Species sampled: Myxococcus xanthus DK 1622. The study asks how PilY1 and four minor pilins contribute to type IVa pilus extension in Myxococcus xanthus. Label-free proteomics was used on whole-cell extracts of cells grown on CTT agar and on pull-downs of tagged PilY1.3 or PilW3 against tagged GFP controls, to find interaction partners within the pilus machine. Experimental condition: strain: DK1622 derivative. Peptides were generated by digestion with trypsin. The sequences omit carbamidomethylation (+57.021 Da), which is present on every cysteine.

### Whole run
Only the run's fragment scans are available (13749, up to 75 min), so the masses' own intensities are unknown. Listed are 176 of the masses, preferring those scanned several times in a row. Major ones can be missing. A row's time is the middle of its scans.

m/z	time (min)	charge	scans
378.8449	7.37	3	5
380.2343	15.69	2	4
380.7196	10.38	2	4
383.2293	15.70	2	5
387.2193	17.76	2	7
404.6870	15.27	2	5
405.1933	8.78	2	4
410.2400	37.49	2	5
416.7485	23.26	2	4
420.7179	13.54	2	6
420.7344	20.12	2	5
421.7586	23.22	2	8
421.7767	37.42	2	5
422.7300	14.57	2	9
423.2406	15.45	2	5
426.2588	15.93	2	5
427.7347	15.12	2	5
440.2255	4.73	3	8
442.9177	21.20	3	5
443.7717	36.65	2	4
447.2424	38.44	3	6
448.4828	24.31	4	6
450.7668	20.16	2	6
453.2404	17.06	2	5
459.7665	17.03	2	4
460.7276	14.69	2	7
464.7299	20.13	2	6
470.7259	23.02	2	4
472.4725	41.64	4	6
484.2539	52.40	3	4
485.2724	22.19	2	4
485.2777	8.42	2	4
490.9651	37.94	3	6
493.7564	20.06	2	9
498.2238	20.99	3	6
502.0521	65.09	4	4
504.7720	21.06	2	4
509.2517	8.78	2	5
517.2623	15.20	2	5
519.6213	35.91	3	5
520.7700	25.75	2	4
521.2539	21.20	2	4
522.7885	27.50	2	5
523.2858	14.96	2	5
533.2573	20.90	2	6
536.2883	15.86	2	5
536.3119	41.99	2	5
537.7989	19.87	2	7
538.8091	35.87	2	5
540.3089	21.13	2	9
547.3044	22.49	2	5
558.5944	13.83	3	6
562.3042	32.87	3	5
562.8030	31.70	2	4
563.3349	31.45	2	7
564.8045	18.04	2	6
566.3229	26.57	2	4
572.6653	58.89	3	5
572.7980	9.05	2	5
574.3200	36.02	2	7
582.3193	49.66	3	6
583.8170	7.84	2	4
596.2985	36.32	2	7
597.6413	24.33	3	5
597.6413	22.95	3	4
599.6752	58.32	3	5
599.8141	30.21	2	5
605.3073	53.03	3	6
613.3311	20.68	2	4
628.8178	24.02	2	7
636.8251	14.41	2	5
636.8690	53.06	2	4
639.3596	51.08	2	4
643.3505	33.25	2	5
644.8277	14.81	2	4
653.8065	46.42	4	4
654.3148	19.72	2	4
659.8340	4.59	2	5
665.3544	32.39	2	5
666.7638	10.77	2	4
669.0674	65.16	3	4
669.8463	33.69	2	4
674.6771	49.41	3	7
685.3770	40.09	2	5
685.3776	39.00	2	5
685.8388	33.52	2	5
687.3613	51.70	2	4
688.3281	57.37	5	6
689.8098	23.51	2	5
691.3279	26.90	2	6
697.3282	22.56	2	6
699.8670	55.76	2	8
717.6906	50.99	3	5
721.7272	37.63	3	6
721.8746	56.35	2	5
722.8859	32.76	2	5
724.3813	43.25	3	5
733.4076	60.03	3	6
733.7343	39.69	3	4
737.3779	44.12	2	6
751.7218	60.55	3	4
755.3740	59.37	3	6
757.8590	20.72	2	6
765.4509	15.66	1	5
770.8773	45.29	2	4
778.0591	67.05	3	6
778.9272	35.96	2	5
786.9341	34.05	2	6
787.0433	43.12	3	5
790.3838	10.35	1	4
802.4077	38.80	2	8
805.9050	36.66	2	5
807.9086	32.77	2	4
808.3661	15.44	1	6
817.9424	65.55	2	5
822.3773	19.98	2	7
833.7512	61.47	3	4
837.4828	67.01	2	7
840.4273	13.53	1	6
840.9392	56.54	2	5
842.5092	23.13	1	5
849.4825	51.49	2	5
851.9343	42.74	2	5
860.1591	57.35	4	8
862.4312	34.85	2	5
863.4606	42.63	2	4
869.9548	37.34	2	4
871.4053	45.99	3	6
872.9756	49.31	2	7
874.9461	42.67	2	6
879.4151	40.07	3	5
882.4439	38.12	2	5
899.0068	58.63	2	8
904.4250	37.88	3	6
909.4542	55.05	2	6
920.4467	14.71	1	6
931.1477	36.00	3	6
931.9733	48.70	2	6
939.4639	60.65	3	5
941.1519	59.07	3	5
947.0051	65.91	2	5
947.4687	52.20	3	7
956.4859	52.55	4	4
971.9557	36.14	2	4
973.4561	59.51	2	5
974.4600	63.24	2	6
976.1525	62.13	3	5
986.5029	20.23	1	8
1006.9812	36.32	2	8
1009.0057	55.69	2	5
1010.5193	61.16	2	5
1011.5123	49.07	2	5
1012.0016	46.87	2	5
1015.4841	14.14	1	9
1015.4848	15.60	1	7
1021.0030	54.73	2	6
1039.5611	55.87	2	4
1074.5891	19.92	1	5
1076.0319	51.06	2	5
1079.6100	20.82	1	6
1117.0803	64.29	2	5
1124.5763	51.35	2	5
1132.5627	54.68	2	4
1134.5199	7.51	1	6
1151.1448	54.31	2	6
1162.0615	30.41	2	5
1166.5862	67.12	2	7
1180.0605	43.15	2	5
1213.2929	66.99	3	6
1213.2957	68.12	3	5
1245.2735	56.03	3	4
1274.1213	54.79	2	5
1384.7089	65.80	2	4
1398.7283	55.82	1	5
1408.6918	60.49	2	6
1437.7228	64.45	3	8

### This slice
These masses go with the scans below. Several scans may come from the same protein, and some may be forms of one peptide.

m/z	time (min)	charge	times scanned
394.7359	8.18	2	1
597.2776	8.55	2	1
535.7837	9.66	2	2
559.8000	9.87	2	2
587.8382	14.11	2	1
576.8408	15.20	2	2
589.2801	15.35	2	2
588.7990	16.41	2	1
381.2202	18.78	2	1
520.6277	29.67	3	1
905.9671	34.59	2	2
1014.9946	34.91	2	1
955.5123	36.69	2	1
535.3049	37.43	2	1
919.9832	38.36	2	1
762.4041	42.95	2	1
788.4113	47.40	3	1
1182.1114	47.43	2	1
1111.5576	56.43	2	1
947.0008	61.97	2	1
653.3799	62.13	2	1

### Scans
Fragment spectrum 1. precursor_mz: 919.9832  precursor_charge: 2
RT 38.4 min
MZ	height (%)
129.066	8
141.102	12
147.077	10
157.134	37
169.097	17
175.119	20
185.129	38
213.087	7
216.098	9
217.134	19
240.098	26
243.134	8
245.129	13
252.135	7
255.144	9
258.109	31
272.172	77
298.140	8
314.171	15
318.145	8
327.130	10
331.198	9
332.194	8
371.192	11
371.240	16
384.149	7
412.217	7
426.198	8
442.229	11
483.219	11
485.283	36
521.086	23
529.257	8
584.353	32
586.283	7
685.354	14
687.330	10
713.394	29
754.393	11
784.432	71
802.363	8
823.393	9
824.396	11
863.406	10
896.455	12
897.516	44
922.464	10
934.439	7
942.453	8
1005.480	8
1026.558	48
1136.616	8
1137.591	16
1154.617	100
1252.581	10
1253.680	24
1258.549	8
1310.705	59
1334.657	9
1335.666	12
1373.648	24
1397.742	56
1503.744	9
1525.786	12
Peak annotations: y1 +R 175.119 | y2 +P 272.172 | y3 +V 371.240 | y4 +N 485.283 | y5 +V 584.353 | y6 +E 713.394 | y7 +A 784.432 | y8 +I 897.516 | y9 +E 1026.558 | y10 +Q 1154.617 | y11 +V 1253.680 | y12 +G 1310.705 | y13 +S 1397.742 | y14 +Q 1525.786 | b2 +AL 185.129 | b3 +E 314.171 | b4 +Q 442.229 | b5 +S 529.257 | b6 +G 586.283 | b7 +V 685.354 | b9 +QE 942.453 | y2-NH3 255.144 | y10-H2O 1136.616 | y10-NH3 1137.591 | y14-H2O^2 754.393 | a2 157.134 | QS internal 216.098 | EQ-H2O internal 240.098 | LE internal 243.134 | EQ internal 258.109 | LEQ internal 371.192
Suggested sequence: ALEQSGVQEIAEVNVPR
Estimated probability: 99%
Also possible: nothing close

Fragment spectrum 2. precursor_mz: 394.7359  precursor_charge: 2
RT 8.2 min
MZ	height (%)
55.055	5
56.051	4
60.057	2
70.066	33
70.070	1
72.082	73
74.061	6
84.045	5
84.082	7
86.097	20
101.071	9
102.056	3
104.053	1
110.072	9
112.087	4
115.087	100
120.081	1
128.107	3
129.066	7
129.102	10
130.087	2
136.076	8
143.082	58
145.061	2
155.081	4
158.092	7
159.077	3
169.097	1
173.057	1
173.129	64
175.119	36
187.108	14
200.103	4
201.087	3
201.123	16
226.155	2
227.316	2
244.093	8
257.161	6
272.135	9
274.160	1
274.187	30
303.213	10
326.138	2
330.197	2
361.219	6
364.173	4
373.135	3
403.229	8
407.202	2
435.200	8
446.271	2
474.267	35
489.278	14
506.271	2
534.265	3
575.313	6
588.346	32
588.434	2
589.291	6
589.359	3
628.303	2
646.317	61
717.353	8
Peak annotations: y1 +R 175.119 | y2 +V 274.187 | y3 +S 361.219 | y4 +Q 489.278 | y5 +V 588.346 | b2 +TV 201.123 | y1-NH3 158.092 | y2-NH3 257.161 | a1 74.061 | a2 173.129 | imm V 72.082 | imm Q-NH3 84.045 | imm Q 101.071 | imm R-NH3 112.087
Suggested sequence: TVVQSVR
Estimated probability: 99%
Also possible: nothing close

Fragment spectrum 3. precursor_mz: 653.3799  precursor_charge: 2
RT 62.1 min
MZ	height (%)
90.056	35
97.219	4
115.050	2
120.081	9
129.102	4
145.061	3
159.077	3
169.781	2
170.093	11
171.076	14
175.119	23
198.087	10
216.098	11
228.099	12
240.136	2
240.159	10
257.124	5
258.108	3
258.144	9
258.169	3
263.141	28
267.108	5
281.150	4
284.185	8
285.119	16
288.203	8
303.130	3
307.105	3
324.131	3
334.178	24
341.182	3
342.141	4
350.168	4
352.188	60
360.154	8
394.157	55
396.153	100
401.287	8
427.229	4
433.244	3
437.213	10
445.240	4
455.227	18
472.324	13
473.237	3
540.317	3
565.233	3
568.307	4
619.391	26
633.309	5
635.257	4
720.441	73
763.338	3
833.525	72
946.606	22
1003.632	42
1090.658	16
Peak annotations: y1 +R 175.119 | y2 +L 288.203 | y3 +L 401.287 | y4 +A 472.324 | y5 +F 619.391 | y6 +T 720.441 | y7 +L 833.525 | y8 +L 946.606 | y9 +G 1003.632 | y10 +S 1090.658 | b2 +GG 115.050 | b3 +T 216.098 | b4 +S 303.130 | b5 +G 360.154 | b6 +L 473.237 | b3-H2O 198.087 | b4-H2O 285.119 | b5-H2O 342.141 | b6-H2O 455.227 | b7-H2O 568.307 | a6 445.240 | SG internal 145.061 | GT internal 159.077 | SGL-H2O internal 240.136 | SGL internal 258.144 | LTFA internal 433.244 | imm F 120.081
Suggested sequence: GGTSGLLTFALLR
Estimated probability: 99%
Also possible: nothing close

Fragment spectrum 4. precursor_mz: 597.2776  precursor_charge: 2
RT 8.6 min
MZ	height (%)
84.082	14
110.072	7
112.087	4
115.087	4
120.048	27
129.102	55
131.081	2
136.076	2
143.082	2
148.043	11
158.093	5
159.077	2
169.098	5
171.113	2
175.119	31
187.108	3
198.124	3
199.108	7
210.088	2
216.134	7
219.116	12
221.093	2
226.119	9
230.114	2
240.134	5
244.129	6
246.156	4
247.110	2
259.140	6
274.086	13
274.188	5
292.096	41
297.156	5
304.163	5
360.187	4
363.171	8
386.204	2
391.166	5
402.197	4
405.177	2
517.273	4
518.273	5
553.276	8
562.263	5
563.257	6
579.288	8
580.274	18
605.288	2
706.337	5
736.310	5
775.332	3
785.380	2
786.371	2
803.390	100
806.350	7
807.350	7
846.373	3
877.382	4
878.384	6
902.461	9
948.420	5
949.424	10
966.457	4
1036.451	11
Peak annotations: y1 +R 175.119 | y2 +E 304.163 | y5 +ATE 605.288 | y6 +T 706.337 | y7 +P 803.390 | y7^2 402.197 | y8 +V 902.461 | b3 +GSM[+15.9949] 292.096 | b4 +V 391.166 | y1-NH3 158.093 | y7-H2O 785.380 | y7-NH3 786.371 | b3-H2O 274.086 | a4 363.171 | imm R-NH3 112.087
Suggested sequence: GSM[+15.9949]VPTATEER
Estimated probability: 99%
Also possible: nothing close

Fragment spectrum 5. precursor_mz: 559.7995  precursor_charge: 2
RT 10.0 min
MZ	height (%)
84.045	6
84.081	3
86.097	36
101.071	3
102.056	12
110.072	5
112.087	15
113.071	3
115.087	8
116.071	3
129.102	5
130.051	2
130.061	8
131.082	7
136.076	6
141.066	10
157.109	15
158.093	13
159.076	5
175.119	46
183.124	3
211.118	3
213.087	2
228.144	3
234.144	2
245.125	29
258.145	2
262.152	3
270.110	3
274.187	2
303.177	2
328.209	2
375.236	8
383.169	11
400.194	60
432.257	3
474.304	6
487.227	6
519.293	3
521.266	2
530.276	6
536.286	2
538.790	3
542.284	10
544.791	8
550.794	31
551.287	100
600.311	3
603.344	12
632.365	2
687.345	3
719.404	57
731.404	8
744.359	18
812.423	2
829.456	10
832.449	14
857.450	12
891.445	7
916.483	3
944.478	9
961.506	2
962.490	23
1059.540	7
Peak annotations: y1 +R 175.119 | y2 +S 262.152 | y3 +I 375.236 | y4 +G 432.257 | y5 +S 519.293 | y6 +I 632.365 | y7 +S 719.404 | y9 +GD 891.445 | y10 +A 962.490 | b2 +RA 228.144 | b4 +GD 400.194 | b5 +S 487.227 | b6 +I 600.311 | b7 +S 687.345 | b8 +G 744.359 | b9 +I 857.450 | b10 +S 944.478 | y1-H2O 157.109 | y1-NH3 158.093 | y2-NH3 245.125 | b2-NH3 211.118 | b4-NH3 383.169 | a9 829.456 | a10 916.483 | prec-H2O^2 550.794 | prec-NH3^2 551.287 | ISG internal 258.145 | imm L/I 86.097 | imm R-NH3 112.087
Suggested sequence: RAGDSISGISR
Estimated probability: 99%
Also possible: nothing close

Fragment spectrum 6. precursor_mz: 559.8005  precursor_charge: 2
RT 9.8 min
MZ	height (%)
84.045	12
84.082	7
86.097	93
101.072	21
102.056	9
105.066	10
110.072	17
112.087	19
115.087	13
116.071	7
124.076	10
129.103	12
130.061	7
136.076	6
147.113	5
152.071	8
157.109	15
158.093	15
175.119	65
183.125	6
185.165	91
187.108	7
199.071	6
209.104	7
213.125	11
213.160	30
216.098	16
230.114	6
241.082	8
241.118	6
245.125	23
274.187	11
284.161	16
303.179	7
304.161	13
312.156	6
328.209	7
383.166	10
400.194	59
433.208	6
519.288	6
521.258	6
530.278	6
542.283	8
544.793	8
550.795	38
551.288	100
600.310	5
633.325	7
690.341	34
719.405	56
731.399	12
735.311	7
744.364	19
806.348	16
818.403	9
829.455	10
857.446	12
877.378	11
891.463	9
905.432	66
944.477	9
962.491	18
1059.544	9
The same precursor as scan 5 and at about the same time. The peaks in common include scan 5's b6, b8, b9, b10, y1, y5, y7 and y10.
Peak annotations: y1 +R 175.119 | y5 519.288 | y7 +SI 719.405 | y10 +AGD 962.491 | b4 400.194 | b6 +SI 600.310 | b8 +SG 744.364 | b9 +I 857.446 | b10 +S 944.477 | y1-H2O 157.109 | y1-NH3 158.093 | y2-NH3 245.125 | b4-NH3 383.166 | a9 829.455 | prec-H2O^2 550.795 | prec-NH3^2 551.288 | imm L/I 86.097 | imm R-NH3 112.087
Suggested sequence: RAGDSISGISR
Estimated probability: 99%
Also possible: nothing close

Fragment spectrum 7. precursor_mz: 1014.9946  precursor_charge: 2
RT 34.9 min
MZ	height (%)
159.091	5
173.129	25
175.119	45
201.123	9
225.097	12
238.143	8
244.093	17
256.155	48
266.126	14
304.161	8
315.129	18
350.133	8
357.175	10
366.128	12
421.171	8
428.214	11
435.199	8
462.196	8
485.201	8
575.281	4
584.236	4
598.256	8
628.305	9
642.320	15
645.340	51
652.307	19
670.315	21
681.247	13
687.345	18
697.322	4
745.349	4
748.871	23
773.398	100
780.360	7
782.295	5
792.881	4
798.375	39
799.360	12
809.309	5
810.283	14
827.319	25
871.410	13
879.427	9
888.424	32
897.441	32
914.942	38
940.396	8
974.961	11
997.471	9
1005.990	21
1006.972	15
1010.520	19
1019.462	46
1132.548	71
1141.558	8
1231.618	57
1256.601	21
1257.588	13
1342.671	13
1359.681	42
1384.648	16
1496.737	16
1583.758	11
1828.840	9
Peak annotations: y1 +R 175.119 | y2 +E 304.161 | y3 +M 435.199 | y5 +PL 645.340 | y7 +GA 773.398 | y8 +D 888.424 | y9 +M 1019.462 | y10 +L 1132.548 | y11 +V 1231.618 | y12 +Q 1359.681 | y13 +H 1496.737 | y13^2 748.871 | y14 +S 1583.758 | y16^2 +GT 871.410 | y17^2 +S 914.942 | b2 +TV 201.123 | b7 670.315 | b8 +Q 798.375 | b9 +V 897.441 | b10 +L 1010.520 | b11 +M 1141.558 | b12 +D 1256.601 | b14 +GA 1384.648 | y5-NH3 628.305 | b5-H2O 428.214 | b7-H2O 652.307 | b8-H2O 780.360 | b9-H2O 879.427 | a2 173.129 | a7 642.320 | prec-H2O^2 1005.990 | SH internal 225.097 | DGA internal 244.093 | HQ internal 266.126
Suggested sequence: TVSGTSHQVLMDGAPLMER
Estimated probability: 99%
Also possible: nothing close

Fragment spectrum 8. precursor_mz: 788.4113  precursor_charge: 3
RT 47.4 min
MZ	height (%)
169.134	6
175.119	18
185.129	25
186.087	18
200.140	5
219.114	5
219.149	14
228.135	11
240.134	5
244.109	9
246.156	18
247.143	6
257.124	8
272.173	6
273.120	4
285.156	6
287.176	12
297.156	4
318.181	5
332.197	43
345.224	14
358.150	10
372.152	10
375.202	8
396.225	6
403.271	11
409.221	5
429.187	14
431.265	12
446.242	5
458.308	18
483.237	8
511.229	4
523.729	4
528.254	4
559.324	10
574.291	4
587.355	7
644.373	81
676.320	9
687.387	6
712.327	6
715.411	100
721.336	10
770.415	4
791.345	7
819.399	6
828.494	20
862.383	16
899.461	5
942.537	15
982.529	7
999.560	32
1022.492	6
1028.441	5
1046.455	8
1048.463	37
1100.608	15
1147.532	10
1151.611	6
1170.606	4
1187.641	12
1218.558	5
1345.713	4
Peak annotations: y1 +R 175.119 | y2 +A 246.156 | y3 +V 345.224 | y4 +L 458.308 | y5 +E 587.355 | y6 +G 644.373 | y7 +A 715.411 | y8 +L 828.494 | y9 +N 942.537 | y10 +G 999.560 | y11 +T 1100.608 | y12 +S 1187.641 | y14 +GT 1345.713 | b2 +IA 185.129 | b3 +F 332.197 | b4 +V 431.265 | b5 +Q 559.324 | b7 +GA 687.387 | y10-NH3 982.529 | y12-NH3 1170.606 | b8-H2O 770.415 | b9-H2O 899.461 | a4 403.271 | QG internal 186.087 | VQ-CO internal 200.140 | AF internal 219.114 | FV-CO internal 219.149 | VQ internal 228.135 | FV internal 247.143 | QGA internal 257.124 | TGN internal 273.120 | VQG internal 285.156 | AFV internal 318.181 | FVQ internal 375.202 | AFVQ internal 446.242
Suggested sequence: IAFVQGATETGTSTGNLAGELVAR
Estimated probability: 99%
Also possible: nothing close

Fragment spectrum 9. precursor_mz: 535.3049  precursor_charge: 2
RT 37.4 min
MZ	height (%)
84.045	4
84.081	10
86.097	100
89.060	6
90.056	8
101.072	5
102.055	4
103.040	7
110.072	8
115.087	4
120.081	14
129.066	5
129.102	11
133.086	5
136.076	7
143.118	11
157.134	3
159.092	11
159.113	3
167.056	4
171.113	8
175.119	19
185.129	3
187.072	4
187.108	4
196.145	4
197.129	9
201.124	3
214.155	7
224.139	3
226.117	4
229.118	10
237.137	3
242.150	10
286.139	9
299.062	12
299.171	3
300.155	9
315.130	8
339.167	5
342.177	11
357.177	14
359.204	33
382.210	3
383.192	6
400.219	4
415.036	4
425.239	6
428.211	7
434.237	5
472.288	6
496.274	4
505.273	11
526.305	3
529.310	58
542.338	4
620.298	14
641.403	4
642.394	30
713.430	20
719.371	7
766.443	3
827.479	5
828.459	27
Peak annotations: y1 +R 175.119 | y3 +PS 359.204 | y4 +I 472.288 | y5 +G 529.310 | y6 +L 642.394 | y7 +A 713.430 | y8 +D 828.459 | b2 +AG 129.066 | b3 +L 242.150 | b4 +D 357.177 | b5 +A 428.211 | y3-NH3 342.177 | b3-H2O 224.139 | b4-H2O 339.167 | a2 101.072 | a3 214.155 | a5 400.219 | GL-CO internal 143.118 | AL-CO internal 157.134 | GL internal 171.113 | AL internal 185.129 | DA internal 187.072 | LD-CO internal 201.124 | LD internal 229.118 | GLD internal 286.139 | LDA internal 300.155 | imm L/I 86.097
Suggested sequence: AGLDALGIPSR
Estimated probability: 99%
Also possible: nothing close

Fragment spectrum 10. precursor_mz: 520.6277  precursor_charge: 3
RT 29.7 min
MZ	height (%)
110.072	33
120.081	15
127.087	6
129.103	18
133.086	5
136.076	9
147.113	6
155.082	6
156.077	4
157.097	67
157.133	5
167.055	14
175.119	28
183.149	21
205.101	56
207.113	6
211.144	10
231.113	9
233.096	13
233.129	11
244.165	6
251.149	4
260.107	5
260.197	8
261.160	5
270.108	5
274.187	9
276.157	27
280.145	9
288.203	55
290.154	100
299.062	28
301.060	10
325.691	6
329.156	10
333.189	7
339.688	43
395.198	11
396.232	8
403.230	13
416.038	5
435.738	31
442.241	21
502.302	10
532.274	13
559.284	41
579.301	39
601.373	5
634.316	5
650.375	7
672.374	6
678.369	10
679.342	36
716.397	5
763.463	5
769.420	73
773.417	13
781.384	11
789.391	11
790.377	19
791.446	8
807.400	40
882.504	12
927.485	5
Peak annotations: y1 +R 175.119 | y3 +SA 333.189 | y5 +PE 559.284 | y5^2 280.145 | y6 +L 672.374 | y7 +P 769.420 | y8 +L 882.504 | b3 +RGD 329.156 | b4 +L 442.241 | b5 +H 579.301 | b5^2 290.154 | b6 +V 678.369 | b6^2 339.688 | b7 +L 791.446 | b7^2 396.232 | b3-H2O^2 156.077 | a6 650.375 | a7 763.463 | imm H 110.072
Suggested sequence: RGDLHVLPLPESAR
Estimated probability: 99%
Also possible: nothing close

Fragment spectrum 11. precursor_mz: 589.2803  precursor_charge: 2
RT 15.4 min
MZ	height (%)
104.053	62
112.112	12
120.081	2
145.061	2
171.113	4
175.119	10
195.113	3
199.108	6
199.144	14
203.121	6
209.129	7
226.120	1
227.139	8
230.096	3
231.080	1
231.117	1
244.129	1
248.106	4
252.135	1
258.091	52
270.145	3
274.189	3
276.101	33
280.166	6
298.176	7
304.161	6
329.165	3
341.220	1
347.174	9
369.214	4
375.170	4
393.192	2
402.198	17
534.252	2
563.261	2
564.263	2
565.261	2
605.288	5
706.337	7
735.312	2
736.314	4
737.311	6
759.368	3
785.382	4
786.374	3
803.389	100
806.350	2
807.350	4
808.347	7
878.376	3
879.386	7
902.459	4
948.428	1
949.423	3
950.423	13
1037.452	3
Relative to scan 4, this peptide measures about 15.99 Da lighter. Shared peaks include that scan's y1, y2, y5, y6, y7, y7^2 and y8. Moved by the same mass: scan 4's b3 to 276.101, b4 to 375.170.
Peak annotations: y1 +R 175.119 | y2 +E 304.161 | y4 +TE 534.252 | y5 +A 605.288 | y6 +T 706.337 | y7 +P 803.389 | y7^2 402.198 | y8 +V 902.459 | b2 +GS 145.061 | b3 +M 276.101 | b4 +V 375.170 | y7-H2O 785.382 | y7-H2O^2 393.192 | b3-H2O 258.091 | a3 248.106 | a4 347.174 | PT-CO internal 171.113 | PT internal 199.108 | MV-CO internal 203.121 | MV internal 231.117 | PTA-H2O internal 252.135 | PTA internal 270.145 | VPT-H2O internal 280.166 | VPT internal 298.176 | VPTA internal 369.214 | imm M 104.053
Suggested sequence: GSMVPTATEER
Estimated probability: 99%
Also possible: nothing close

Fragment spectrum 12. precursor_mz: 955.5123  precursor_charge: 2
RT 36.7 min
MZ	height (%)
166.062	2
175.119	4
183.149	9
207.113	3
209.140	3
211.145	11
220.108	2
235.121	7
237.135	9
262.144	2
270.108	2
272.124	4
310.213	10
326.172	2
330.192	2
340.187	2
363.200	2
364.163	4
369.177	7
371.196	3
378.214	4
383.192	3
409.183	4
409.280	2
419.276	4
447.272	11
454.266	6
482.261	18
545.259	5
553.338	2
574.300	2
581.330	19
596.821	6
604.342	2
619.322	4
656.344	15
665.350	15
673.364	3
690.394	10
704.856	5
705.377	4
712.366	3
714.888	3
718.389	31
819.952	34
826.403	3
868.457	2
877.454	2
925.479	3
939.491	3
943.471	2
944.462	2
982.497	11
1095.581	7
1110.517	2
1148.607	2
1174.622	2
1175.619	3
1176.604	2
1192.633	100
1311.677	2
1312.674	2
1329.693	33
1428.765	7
Peak annotations: y1 +R 175.119 | y3 +TS 363.200 | y5 +LQ 604.342 | y7 +YT 868.457 | y8 +G 925.479 | y9 +G 982.497 | y10 +L 1095.581 | y11 +P 1192.633 | y11^2 596.821 | y12 +H 1329.693 | y12^2 665.350 | y13 +V 1428.765 | y13^2 714.888 | y15^2 +PI 819.952 | b3 +VGD 272.124 | b4 +P 369.177 | b5 +I 482.261 | b6 +V 581.330 | b7 +H 718.389 | y11-H2O 1174.622 | y12-H2O 1311.677 | y12-NH3 1312.674 | y12-H2O^2 656.344 | a5 454.266 | a6 553.338 | a7 690.394 | PI-CO internal 183.149 | VH-CO internal 209.140 | PI internal 211.145 | HP internal 235.121 | VH internal 237.135 | GDP internal 270.108 | PIV internal 310.213 | DPI internal 326.172 | GDPI internal 383.192 | PIVH internal 447.272
Suggested sequence: VGDPIVHPLGGYTLQTSR
Estimated probability: 99%
Also possible: nothing close

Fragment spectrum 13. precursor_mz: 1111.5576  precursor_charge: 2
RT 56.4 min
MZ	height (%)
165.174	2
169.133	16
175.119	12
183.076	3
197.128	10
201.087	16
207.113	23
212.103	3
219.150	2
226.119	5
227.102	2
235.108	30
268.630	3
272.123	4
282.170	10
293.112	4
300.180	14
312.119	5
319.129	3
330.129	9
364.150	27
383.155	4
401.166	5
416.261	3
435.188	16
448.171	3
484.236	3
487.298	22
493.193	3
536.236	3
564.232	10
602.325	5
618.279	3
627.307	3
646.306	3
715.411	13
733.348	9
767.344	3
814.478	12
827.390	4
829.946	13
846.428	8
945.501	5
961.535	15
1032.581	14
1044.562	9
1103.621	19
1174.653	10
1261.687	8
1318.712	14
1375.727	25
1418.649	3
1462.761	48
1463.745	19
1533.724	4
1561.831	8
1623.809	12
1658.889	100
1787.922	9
Peak annotations: y1 +R 175.119 | y4 +AAV 416.261 | y5 +A 487.298 | y6 +D 602.325 | y7 +L 715.411 | y8 +V 814.478 | y10 +AF 1032.581 | y11 +A 1103.621 | y12 +A 1174.653 | y13 +S 1261.687 | y14 +G 1318.712 | y15 +G 1375.727 | y16 +S 1462.761 | y17 +V 1561.831 | y18 +P 1658.889 | y18^2 829.946 | y19 +E 1787.922 | b2 +AY 235.108 | b3 +E 364.150 | b4 +A 435.188 | b5 +E 564.232 | a2 207.113 | a5 536.236 | PV-CO internal 169.133 | EA-H2O internal 183.076 | PV internal 197.128 | EA internal 201.087 | EP internal 227.102 | YE internal 293.112 | EAE-H2O internal 312.119 | EAE internal 330.129 | YEAE internal 493.193
Suggested sequence: AYEAEPVSGGSAAAFVLDAAAVR
Estimated probability: 99%
Also possible: nothing close

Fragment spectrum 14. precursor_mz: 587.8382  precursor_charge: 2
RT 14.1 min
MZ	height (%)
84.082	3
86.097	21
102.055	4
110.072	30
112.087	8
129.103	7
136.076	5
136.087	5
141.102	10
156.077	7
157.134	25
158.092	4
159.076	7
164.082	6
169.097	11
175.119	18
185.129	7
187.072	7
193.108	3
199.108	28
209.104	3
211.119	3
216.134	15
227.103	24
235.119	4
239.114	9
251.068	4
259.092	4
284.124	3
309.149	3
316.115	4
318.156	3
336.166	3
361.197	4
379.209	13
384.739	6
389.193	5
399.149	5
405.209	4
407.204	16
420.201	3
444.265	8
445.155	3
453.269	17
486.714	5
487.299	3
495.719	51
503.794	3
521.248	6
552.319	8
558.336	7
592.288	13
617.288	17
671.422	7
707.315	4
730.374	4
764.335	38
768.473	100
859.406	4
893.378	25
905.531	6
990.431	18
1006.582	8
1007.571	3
Peak annotations: y1 +R 175.119 | y5 487.299 | y6 +A 558.336 | y7 +L 671.422 | y8 +P 768.473 | y8^2 384.739 | y9 +H 905.531 | y9^2 453.269 | y10 +T 1006.582 | y10^2 503.794 | y11^2 +P 552.319 | b2 +AP 169.097 | b4 +TH 407.204 | y1-NH3 158.092 | b4-H2O 389.193 | a2 141.102 | a4 379.209 | PTH-H2O internal 318.156 | PTH internal 336.166 | imm L/I 86.097 | imm H 110.072 | imm R-NH3 112.087
Suggested sequence: APTHPLAAVAAR
Estimated probability: 99%
Also possible: nothing close
Probably mixed in: ALPEGDATMNR, charge 2, m/z 587.78; its peaks: b2 185.129 | y3 420.201 | y4 521.248 | y5 592.288 | y6 707.315 | y7 764.335 | y8 893.378 | y9 990.431

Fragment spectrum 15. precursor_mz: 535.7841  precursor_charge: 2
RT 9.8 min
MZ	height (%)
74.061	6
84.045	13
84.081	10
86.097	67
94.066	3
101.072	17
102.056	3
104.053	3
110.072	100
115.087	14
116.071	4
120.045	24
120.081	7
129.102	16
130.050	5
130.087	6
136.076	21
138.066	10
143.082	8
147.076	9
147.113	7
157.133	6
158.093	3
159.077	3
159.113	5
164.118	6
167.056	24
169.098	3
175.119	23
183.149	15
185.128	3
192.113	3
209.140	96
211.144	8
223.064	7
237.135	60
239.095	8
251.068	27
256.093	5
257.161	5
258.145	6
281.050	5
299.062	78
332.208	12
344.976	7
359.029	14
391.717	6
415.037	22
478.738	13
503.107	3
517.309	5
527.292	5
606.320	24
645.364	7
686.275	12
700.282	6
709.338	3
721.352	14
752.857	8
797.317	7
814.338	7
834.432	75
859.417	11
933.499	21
Peak annotations: y1 +R 175.119 | y6 606.320 | y7 +D 721.352 | y8 +L 834.432 | y9 +V 933.499 | b2 +HV 237.135 | y1-NH3 158.093 | b3-H2O 332.208 | a2 209.140 | GT internal 159.077 | VGT internal 258.145 | imm T 74.061 | imm L/I 86.097 | imm H 110.072
Suggested sequence: HVLDSVGTSR
Estimated probability: 99%
Also possible: nothing close

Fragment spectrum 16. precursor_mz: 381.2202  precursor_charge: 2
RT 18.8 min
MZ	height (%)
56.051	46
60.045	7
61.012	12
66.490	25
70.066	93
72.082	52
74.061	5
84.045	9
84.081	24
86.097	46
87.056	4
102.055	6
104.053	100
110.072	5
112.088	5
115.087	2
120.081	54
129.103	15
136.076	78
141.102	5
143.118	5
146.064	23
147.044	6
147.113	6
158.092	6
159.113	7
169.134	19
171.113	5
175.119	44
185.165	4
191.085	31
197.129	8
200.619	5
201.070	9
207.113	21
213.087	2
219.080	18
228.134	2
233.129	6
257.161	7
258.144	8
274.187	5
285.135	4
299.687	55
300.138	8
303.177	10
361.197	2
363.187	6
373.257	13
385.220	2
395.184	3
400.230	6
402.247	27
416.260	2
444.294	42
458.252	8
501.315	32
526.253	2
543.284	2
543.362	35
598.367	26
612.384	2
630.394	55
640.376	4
Peak annotations: y1 +R 175.119 | y2 +V 274.187 | y3 +V 373.257 | y4 +A 444.294 | y5 +V 543.362 | y6 +S 630.394 | b2 +MS 219.080 | y1-NH3 158.092 | y2-NH3 257.161 | y6-H2O 612.384 | b2-H2O 201.070 | b3-H2O 300.138 | a2 191.085 | SVA internal 258.144 | imm S 60.045 | imm V 72.082 | imm M 104.053 | imm R-NH3 112.088
Suggested sequence: MSVAVVR
Estimated probability: 99%
Also possible: nothing close

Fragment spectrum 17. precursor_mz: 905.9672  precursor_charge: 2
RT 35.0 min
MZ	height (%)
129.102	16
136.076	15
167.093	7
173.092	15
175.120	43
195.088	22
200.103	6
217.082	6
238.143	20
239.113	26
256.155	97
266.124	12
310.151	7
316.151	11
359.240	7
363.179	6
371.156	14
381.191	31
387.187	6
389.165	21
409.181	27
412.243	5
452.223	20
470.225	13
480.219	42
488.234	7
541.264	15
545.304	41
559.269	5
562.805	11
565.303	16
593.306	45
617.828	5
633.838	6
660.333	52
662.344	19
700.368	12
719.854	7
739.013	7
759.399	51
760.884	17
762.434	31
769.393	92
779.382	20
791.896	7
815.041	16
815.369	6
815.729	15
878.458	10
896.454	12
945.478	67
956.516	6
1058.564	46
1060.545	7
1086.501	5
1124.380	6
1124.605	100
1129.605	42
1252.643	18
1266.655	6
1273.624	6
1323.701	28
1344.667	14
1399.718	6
Peak annotations: y1 +R 175.120 | y6 762.434 | y8 +GH 956.516 | y10 +PA 1124.605 | y10^2 562.805 | y11 +Q 1252.643 | y12 +A 1323.701 | y12^2 662.344 | b2 +TA 173.092 | b4 +SE 389.165 | b5 +V 488.234 | b6 +A 559.269 | b4-H2O 371.156 | b5-H2O 470.225 | b6-H2O 541.264 | AGH internal 266.124 | SEV internal 316.151 | PAGH internal 363.179 | ASEV internal 387.187
Suggested sequence: TASEVAQPAGHPVFMLR
Estimated probability: 99%
Also possible: nothing close

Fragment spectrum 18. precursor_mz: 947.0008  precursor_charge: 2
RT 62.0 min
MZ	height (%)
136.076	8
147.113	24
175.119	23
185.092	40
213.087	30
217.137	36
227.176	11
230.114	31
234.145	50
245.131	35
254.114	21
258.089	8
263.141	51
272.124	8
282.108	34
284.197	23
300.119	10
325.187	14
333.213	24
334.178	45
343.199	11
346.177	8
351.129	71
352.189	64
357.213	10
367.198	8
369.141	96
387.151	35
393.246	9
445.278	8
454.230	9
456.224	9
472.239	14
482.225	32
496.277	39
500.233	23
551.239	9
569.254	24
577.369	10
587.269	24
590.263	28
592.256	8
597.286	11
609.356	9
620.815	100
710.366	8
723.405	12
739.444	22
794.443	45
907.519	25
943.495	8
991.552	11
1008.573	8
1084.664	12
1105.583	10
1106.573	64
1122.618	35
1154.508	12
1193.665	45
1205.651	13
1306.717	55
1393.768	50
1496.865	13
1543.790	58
Peak annotations: y1 +K 147.113 | y2 +S 234.145 | y3 +V 333.213 | y4 +Y 496.277 | y5 +L 609.356 | y6 +N 723.405 | y7 +A 794.443 | y8 +L 907.519 | y9 +T 1008.573 | y10 +N 1122.618 | y11 +A 1193.665 | y13 +SL 1393.768 | b2 +DP 213.087 | b3 +S 300.119 | b4 +S 387.151 | b5 +I 500.233 | b6 +S 587.269 | y9-NH3 991.552 | y10-NH3 1105.583 | b3-H2O 282.108 | b4-H2O 369.141 | b5-H2O 482.225 | b6-H2O 569.254 | a2 185.092 | a3 272.124 | a5 472.239 | YV internal 263.141 | imm Y 136.076
Suggested sequence: DPSSISLANTLANLYVSK
Estimated probability: 99%
Also possible: nothing close

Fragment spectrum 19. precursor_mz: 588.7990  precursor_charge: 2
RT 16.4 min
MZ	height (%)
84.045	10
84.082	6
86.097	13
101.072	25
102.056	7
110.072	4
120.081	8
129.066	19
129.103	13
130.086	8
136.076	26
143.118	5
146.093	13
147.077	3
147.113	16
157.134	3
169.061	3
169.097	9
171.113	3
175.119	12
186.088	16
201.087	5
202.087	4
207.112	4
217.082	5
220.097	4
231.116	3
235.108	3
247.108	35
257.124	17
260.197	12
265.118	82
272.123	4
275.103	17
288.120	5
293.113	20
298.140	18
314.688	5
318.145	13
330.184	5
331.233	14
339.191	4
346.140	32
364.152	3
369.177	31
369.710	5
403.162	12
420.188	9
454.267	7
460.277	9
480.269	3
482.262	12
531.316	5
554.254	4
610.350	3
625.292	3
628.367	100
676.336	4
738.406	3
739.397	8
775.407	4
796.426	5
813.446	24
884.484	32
Peak annotations: y1 +K 147.113 | y2 +L 260.197 | y3 +A 331.233 | y4 +E 460.277 | y5 +A 531.316 | y6 +P 628.367 | y6^2 314.688 | y8 +GQ 813.446 | y9 +A 884.484 | b2 +EY 293.113 | b3 +A 364.152 | y1-H2O 129.103 | y1-NH3 130.086 | y7-NH3 739.397 | y7-H2O^2 369.710 | y8-NH3 796.426 | b2-H2O 275.103 | b3-H2O 346.140 | b4-H2O 403.162 | a1 102.056 | a2 265.118 | AG internal 129.066 | PA internal 169.097 | GQ internal 186.088 | AE internal 201.087 | YA-CO internal 207.112 | YA internal 235.108 | AGQ internal 257.124 | AEA internal 272.123 | PAE internal 298.140 | PAEA internal 369.177 | YAGQ internal 420.188 | PAEAL internal 482.262 | imm E-H2O 84.045 | imm K-NH3 84.082 | imm L/I 86.097 | imm Q 101.072 | imm Y 136.076
Suggested sequence: EYAGQPAEALK
Estimated probability: 99%
Also possible: nothing close

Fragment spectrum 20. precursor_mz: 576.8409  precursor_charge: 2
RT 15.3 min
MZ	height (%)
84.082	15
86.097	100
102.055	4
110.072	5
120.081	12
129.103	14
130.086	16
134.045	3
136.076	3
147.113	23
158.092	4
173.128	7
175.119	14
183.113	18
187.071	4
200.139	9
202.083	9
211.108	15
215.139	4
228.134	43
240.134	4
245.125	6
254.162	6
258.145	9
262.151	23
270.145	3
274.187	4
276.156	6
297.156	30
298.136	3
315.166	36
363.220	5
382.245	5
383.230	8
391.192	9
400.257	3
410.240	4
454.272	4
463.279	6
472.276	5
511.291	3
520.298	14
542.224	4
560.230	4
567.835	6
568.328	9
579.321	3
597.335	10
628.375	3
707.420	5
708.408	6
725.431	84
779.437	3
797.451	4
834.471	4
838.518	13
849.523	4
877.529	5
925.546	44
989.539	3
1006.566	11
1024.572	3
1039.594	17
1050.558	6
Peak annotations: y1 +K 147.113 | y2 +E 276.156 | y4 +PV 472.276 | y5 +R 628.375 | y6 +P 725.431 | y6^2 363.220 | y7 +L 838.518 | y8 +S 925.546 | y8^2 463.279 | y9 +N 1039.594 | y9^2 520.298 | b2 +LN 228.134 | b3 +S 315.166 | b8 877.529 | b9 +E 1006.566 | y1-H2O 129.103 | y1-NH3 130.086 | y2-H2O 258.145 | y4-H2O 454.272 | y6-H2O 707.420 | y6-NH3 708.408 | y9-H2O^2 511.291 | b2-NH3 211.108 | b3-H2O 297.156 | b3-NH3 298.136 | b4-H2O 410.240 | b9-NH3 989.539 | a2 200.139 | prec-H2O^2 567.835 | prec-NH3^2 568.328 | NS internal 202.083 | PR internal 254.162 | PRPVE internal 579.321 | imm K-NH3 84.082 | imm L/I 86.097 | imm E 102.055
Suggested sequence: LNSLPRPVEK
Estimated probability: 99%
Also possible: nothing close

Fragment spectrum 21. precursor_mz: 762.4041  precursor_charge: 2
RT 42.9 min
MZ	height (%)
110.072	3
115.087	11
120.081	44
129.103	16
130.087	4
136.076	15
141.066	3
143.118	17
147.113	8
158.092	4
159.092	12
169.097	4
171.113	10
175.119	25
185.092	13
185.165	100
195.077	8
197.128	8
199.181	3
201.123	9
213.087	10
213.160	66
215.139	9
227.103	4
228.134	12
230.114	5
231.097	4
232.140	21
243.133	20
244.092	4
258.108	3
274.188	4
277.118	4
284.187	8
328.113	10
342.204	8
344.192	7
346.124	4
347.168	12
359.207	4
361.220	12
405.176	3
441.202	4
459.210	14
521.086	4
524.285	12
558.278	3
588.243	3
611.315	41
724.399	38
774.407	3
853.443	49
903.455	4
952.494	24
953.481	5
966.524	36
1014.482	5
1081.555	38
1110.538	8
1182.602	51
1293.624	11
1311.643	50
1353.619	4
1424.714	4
Peak annotations: y1 +R 175.119 | y2 +V 274.188 | y3 +S 361.220 | y4 +Y 524.285 | y5 +S 611.315 | y6 +L 724.399 | y7 +E 853.443 | y8 +L 966.524 | y9 +D 1081.555 | y10 +T 1182.602 | y11 +E 1311.643 | b2 +VL 213.160 | b3 +E 342.204 | b5 +TD 558.278 | y1-NH3 158.092 | y3-NH3 344.192 | y11-H2O 1293.624 | a2 185.165 | LS internal 201.123 | ET-H2O internal 213.087 | LE-CO internal 215.139 | ET internal 231.097 | LE internal 243.133 | ETD-H2O internal 328.113 | ETD internal 346.124 | LETD internal 459.210 | imm Y 136.076
Suggested sequence: VLETDLELSYSVR
Estimated probability: 99%
Also possible: nothing close

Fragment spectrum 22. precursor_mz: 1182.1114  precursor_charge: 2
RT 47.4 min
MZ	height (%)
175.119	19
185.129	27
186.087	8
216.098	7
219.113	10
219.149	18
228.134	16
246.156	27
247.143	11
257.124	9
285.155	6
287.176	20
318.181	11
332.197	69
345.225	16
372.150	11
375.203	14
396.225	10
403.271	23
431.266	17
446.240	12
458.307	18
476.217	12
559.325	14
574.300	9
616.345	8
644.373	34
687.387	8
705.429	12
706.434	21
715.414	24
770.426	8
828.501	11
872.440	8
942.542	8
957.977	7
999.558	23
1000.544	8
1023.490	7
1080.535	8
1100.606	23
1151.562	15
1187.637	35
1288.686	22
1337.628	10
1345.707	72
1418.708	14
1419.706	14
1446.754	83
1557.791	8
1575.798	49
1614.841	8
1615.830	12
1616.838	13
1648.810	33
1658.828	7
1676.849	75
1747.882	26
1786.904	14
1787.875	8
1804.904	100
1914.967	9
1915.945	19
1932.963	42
Same neutral mass as scan 8, at another charge and at about the same time. Shared peaks include scan 8's y6, y7, y8, y9, y10, y11, y12 and y14.
Peak annotations: y1 +R 175.119 | y2 +A 246.156 | y3 +V 345.225 | y4 +L 458.307 | y6 +GE 644.373 | y7 +A 715.414 | y8 +L 828.501 | y9 +N 942.542 | y10 +G 999.558 | y11 +T 1100.606 | y12 +S 1187.637 | y13 +T 1288.686 | y14 +G 1345.707 | y15 +T 1446.754 | y16 +E 1575.798 | y17 +T 1676.849 | y18 +A 1747.882 | y19 +G 1804.904 | y20 +Q 1932.963 | b2 +IA 185.129 | b3 +F 332.197 | b4 +V 431.266 | b5 +Q 559.325 | b6 +G 616.345 | b7 +A 687.387 | b17 1648.810 | y16-H2O 1557.791 | y17-H2O 1658.828 | y19-H2O 1786.904 | y19-NH3 1787.875 | y20-H2O 1914.967 | y20-NH3 1915.945 | y20-H2O^2 957.977 | b8-H2O 770.426 | a4 403.271 | QG internal 186.087 | AF internal 219.113 | FV-CO internal 219.149 | VQ internal 228.134 | FV internal 247.143 | QGA internal 257.124 | VQG internal 285.155 | AFV internal 318.181 | FVQ internal 375.203 | AFVQ internal 446.240
Suggested sequence: IAFVQGATETGTSTGNLAGELVAR
Estimated probability: 99%
Also possible: nothing close

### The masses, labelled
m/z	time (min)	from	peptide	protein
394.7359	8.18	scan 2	TVVQSVR	Toluene tolerance protein (Q1CY82)
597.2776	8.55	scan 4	GSM[+15.9949]VPTATEER	Type III secretion apparatus lipoprotein, YscJ/HrcJ family (Q1D9L4)
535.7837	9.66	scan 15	HVLDSVGTSR	Lipoprotein (Q1DD51)
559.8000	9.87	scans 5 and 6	RAGDSISGISR	Lipoprotein (Q1DAV7)
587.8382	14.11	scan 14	APTHPLAAVAAR	Lipoprotein (Q1DD51)
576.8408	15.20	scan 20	LNSLPRPVEK	Type III secretion apparatus lipoprotein, YscJ/HrcJ family (Q1D9L4)
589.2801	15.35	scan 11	GSMVPTATEER	Type III secretion apparatus lipoprotein, YscJ/HrcJ family (Q1D9L4)
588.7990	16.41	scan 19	EYAGQPAEALK	Lipoprotein (Q1DD51)
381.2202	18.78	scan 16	MSVAVVR	Lipoprotein (Q1DD51)
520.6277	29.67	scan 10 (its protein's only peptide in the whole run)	RGDLHVLPLPESAR	TonB family protein (Q1DB10) (rests on one peptide)
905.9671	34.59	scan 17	TASEVAQPAGHPVFMLR	Lipoprotein (Q1DD51)
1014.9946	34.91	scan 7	TVSGTSHQVLMDGAPLMER	Lipoprotein (Q1DD51)
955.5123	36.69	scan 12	VGDPIVHPLGGYTLQTSR	Lipoprotein (Q1DAV7)
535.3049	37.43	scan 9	AGLDALGIPSR	Lipoprotein (Q1DD51)
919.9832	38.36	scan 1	ALEQSGVQEIAEVNVPR	Lipoprotein (Q1DD51)
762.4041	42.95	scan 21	VLETDLELSYSVR	Lipoprotein (Q1D7R8)
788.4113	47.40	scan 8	IAFVQGATETGTSTGNLAGELVAR	Lipoprotein (Q1DAV7)
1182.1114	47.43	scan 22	IAFVQGATETGTSTGNLAGELVAR	Lipoprotein (Q1DAV7)
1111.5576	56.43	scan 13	AYEAEPVSGGSAAAFVLDAAAVR	Lipoprotein (Q1DD51)
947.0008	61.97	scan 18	DPSSISLANTLANLYVSK	Lipoprotein (Q1DD51)
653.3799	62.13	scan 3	GGTSGLLTFALLR	Lipoprotein (Q1DD51)

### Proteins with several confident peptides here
- Scans 1, 3, 7, 9, 13, 14, 15, 16, 17, 18 and 19: 11 peptides of Lipoprotein (MXAN_1162, Q1DD51). These scans cover residues 111-132, 163-169, 267-285, 316-328, 475-491, 579-596, 628-638, 680-702, 719-735 and 955-965 of its 1259 residues.
- Scans 4, 11 and 20: 2 peptides of Type III secretion apparatus lipoprotein, YscJ/HrcJ family (MXAN_2439, Q1D9L4). These scans cover residues 79-88 and 96-106 of its 272 residues.
- Scans 5, 6, 8, 12 and 22: 3 peptides of Lipoprotein (MXAN_1981, Q1DAV7). These scans cover residues 183-206, 245-255 and 469-486 of its 497 residues.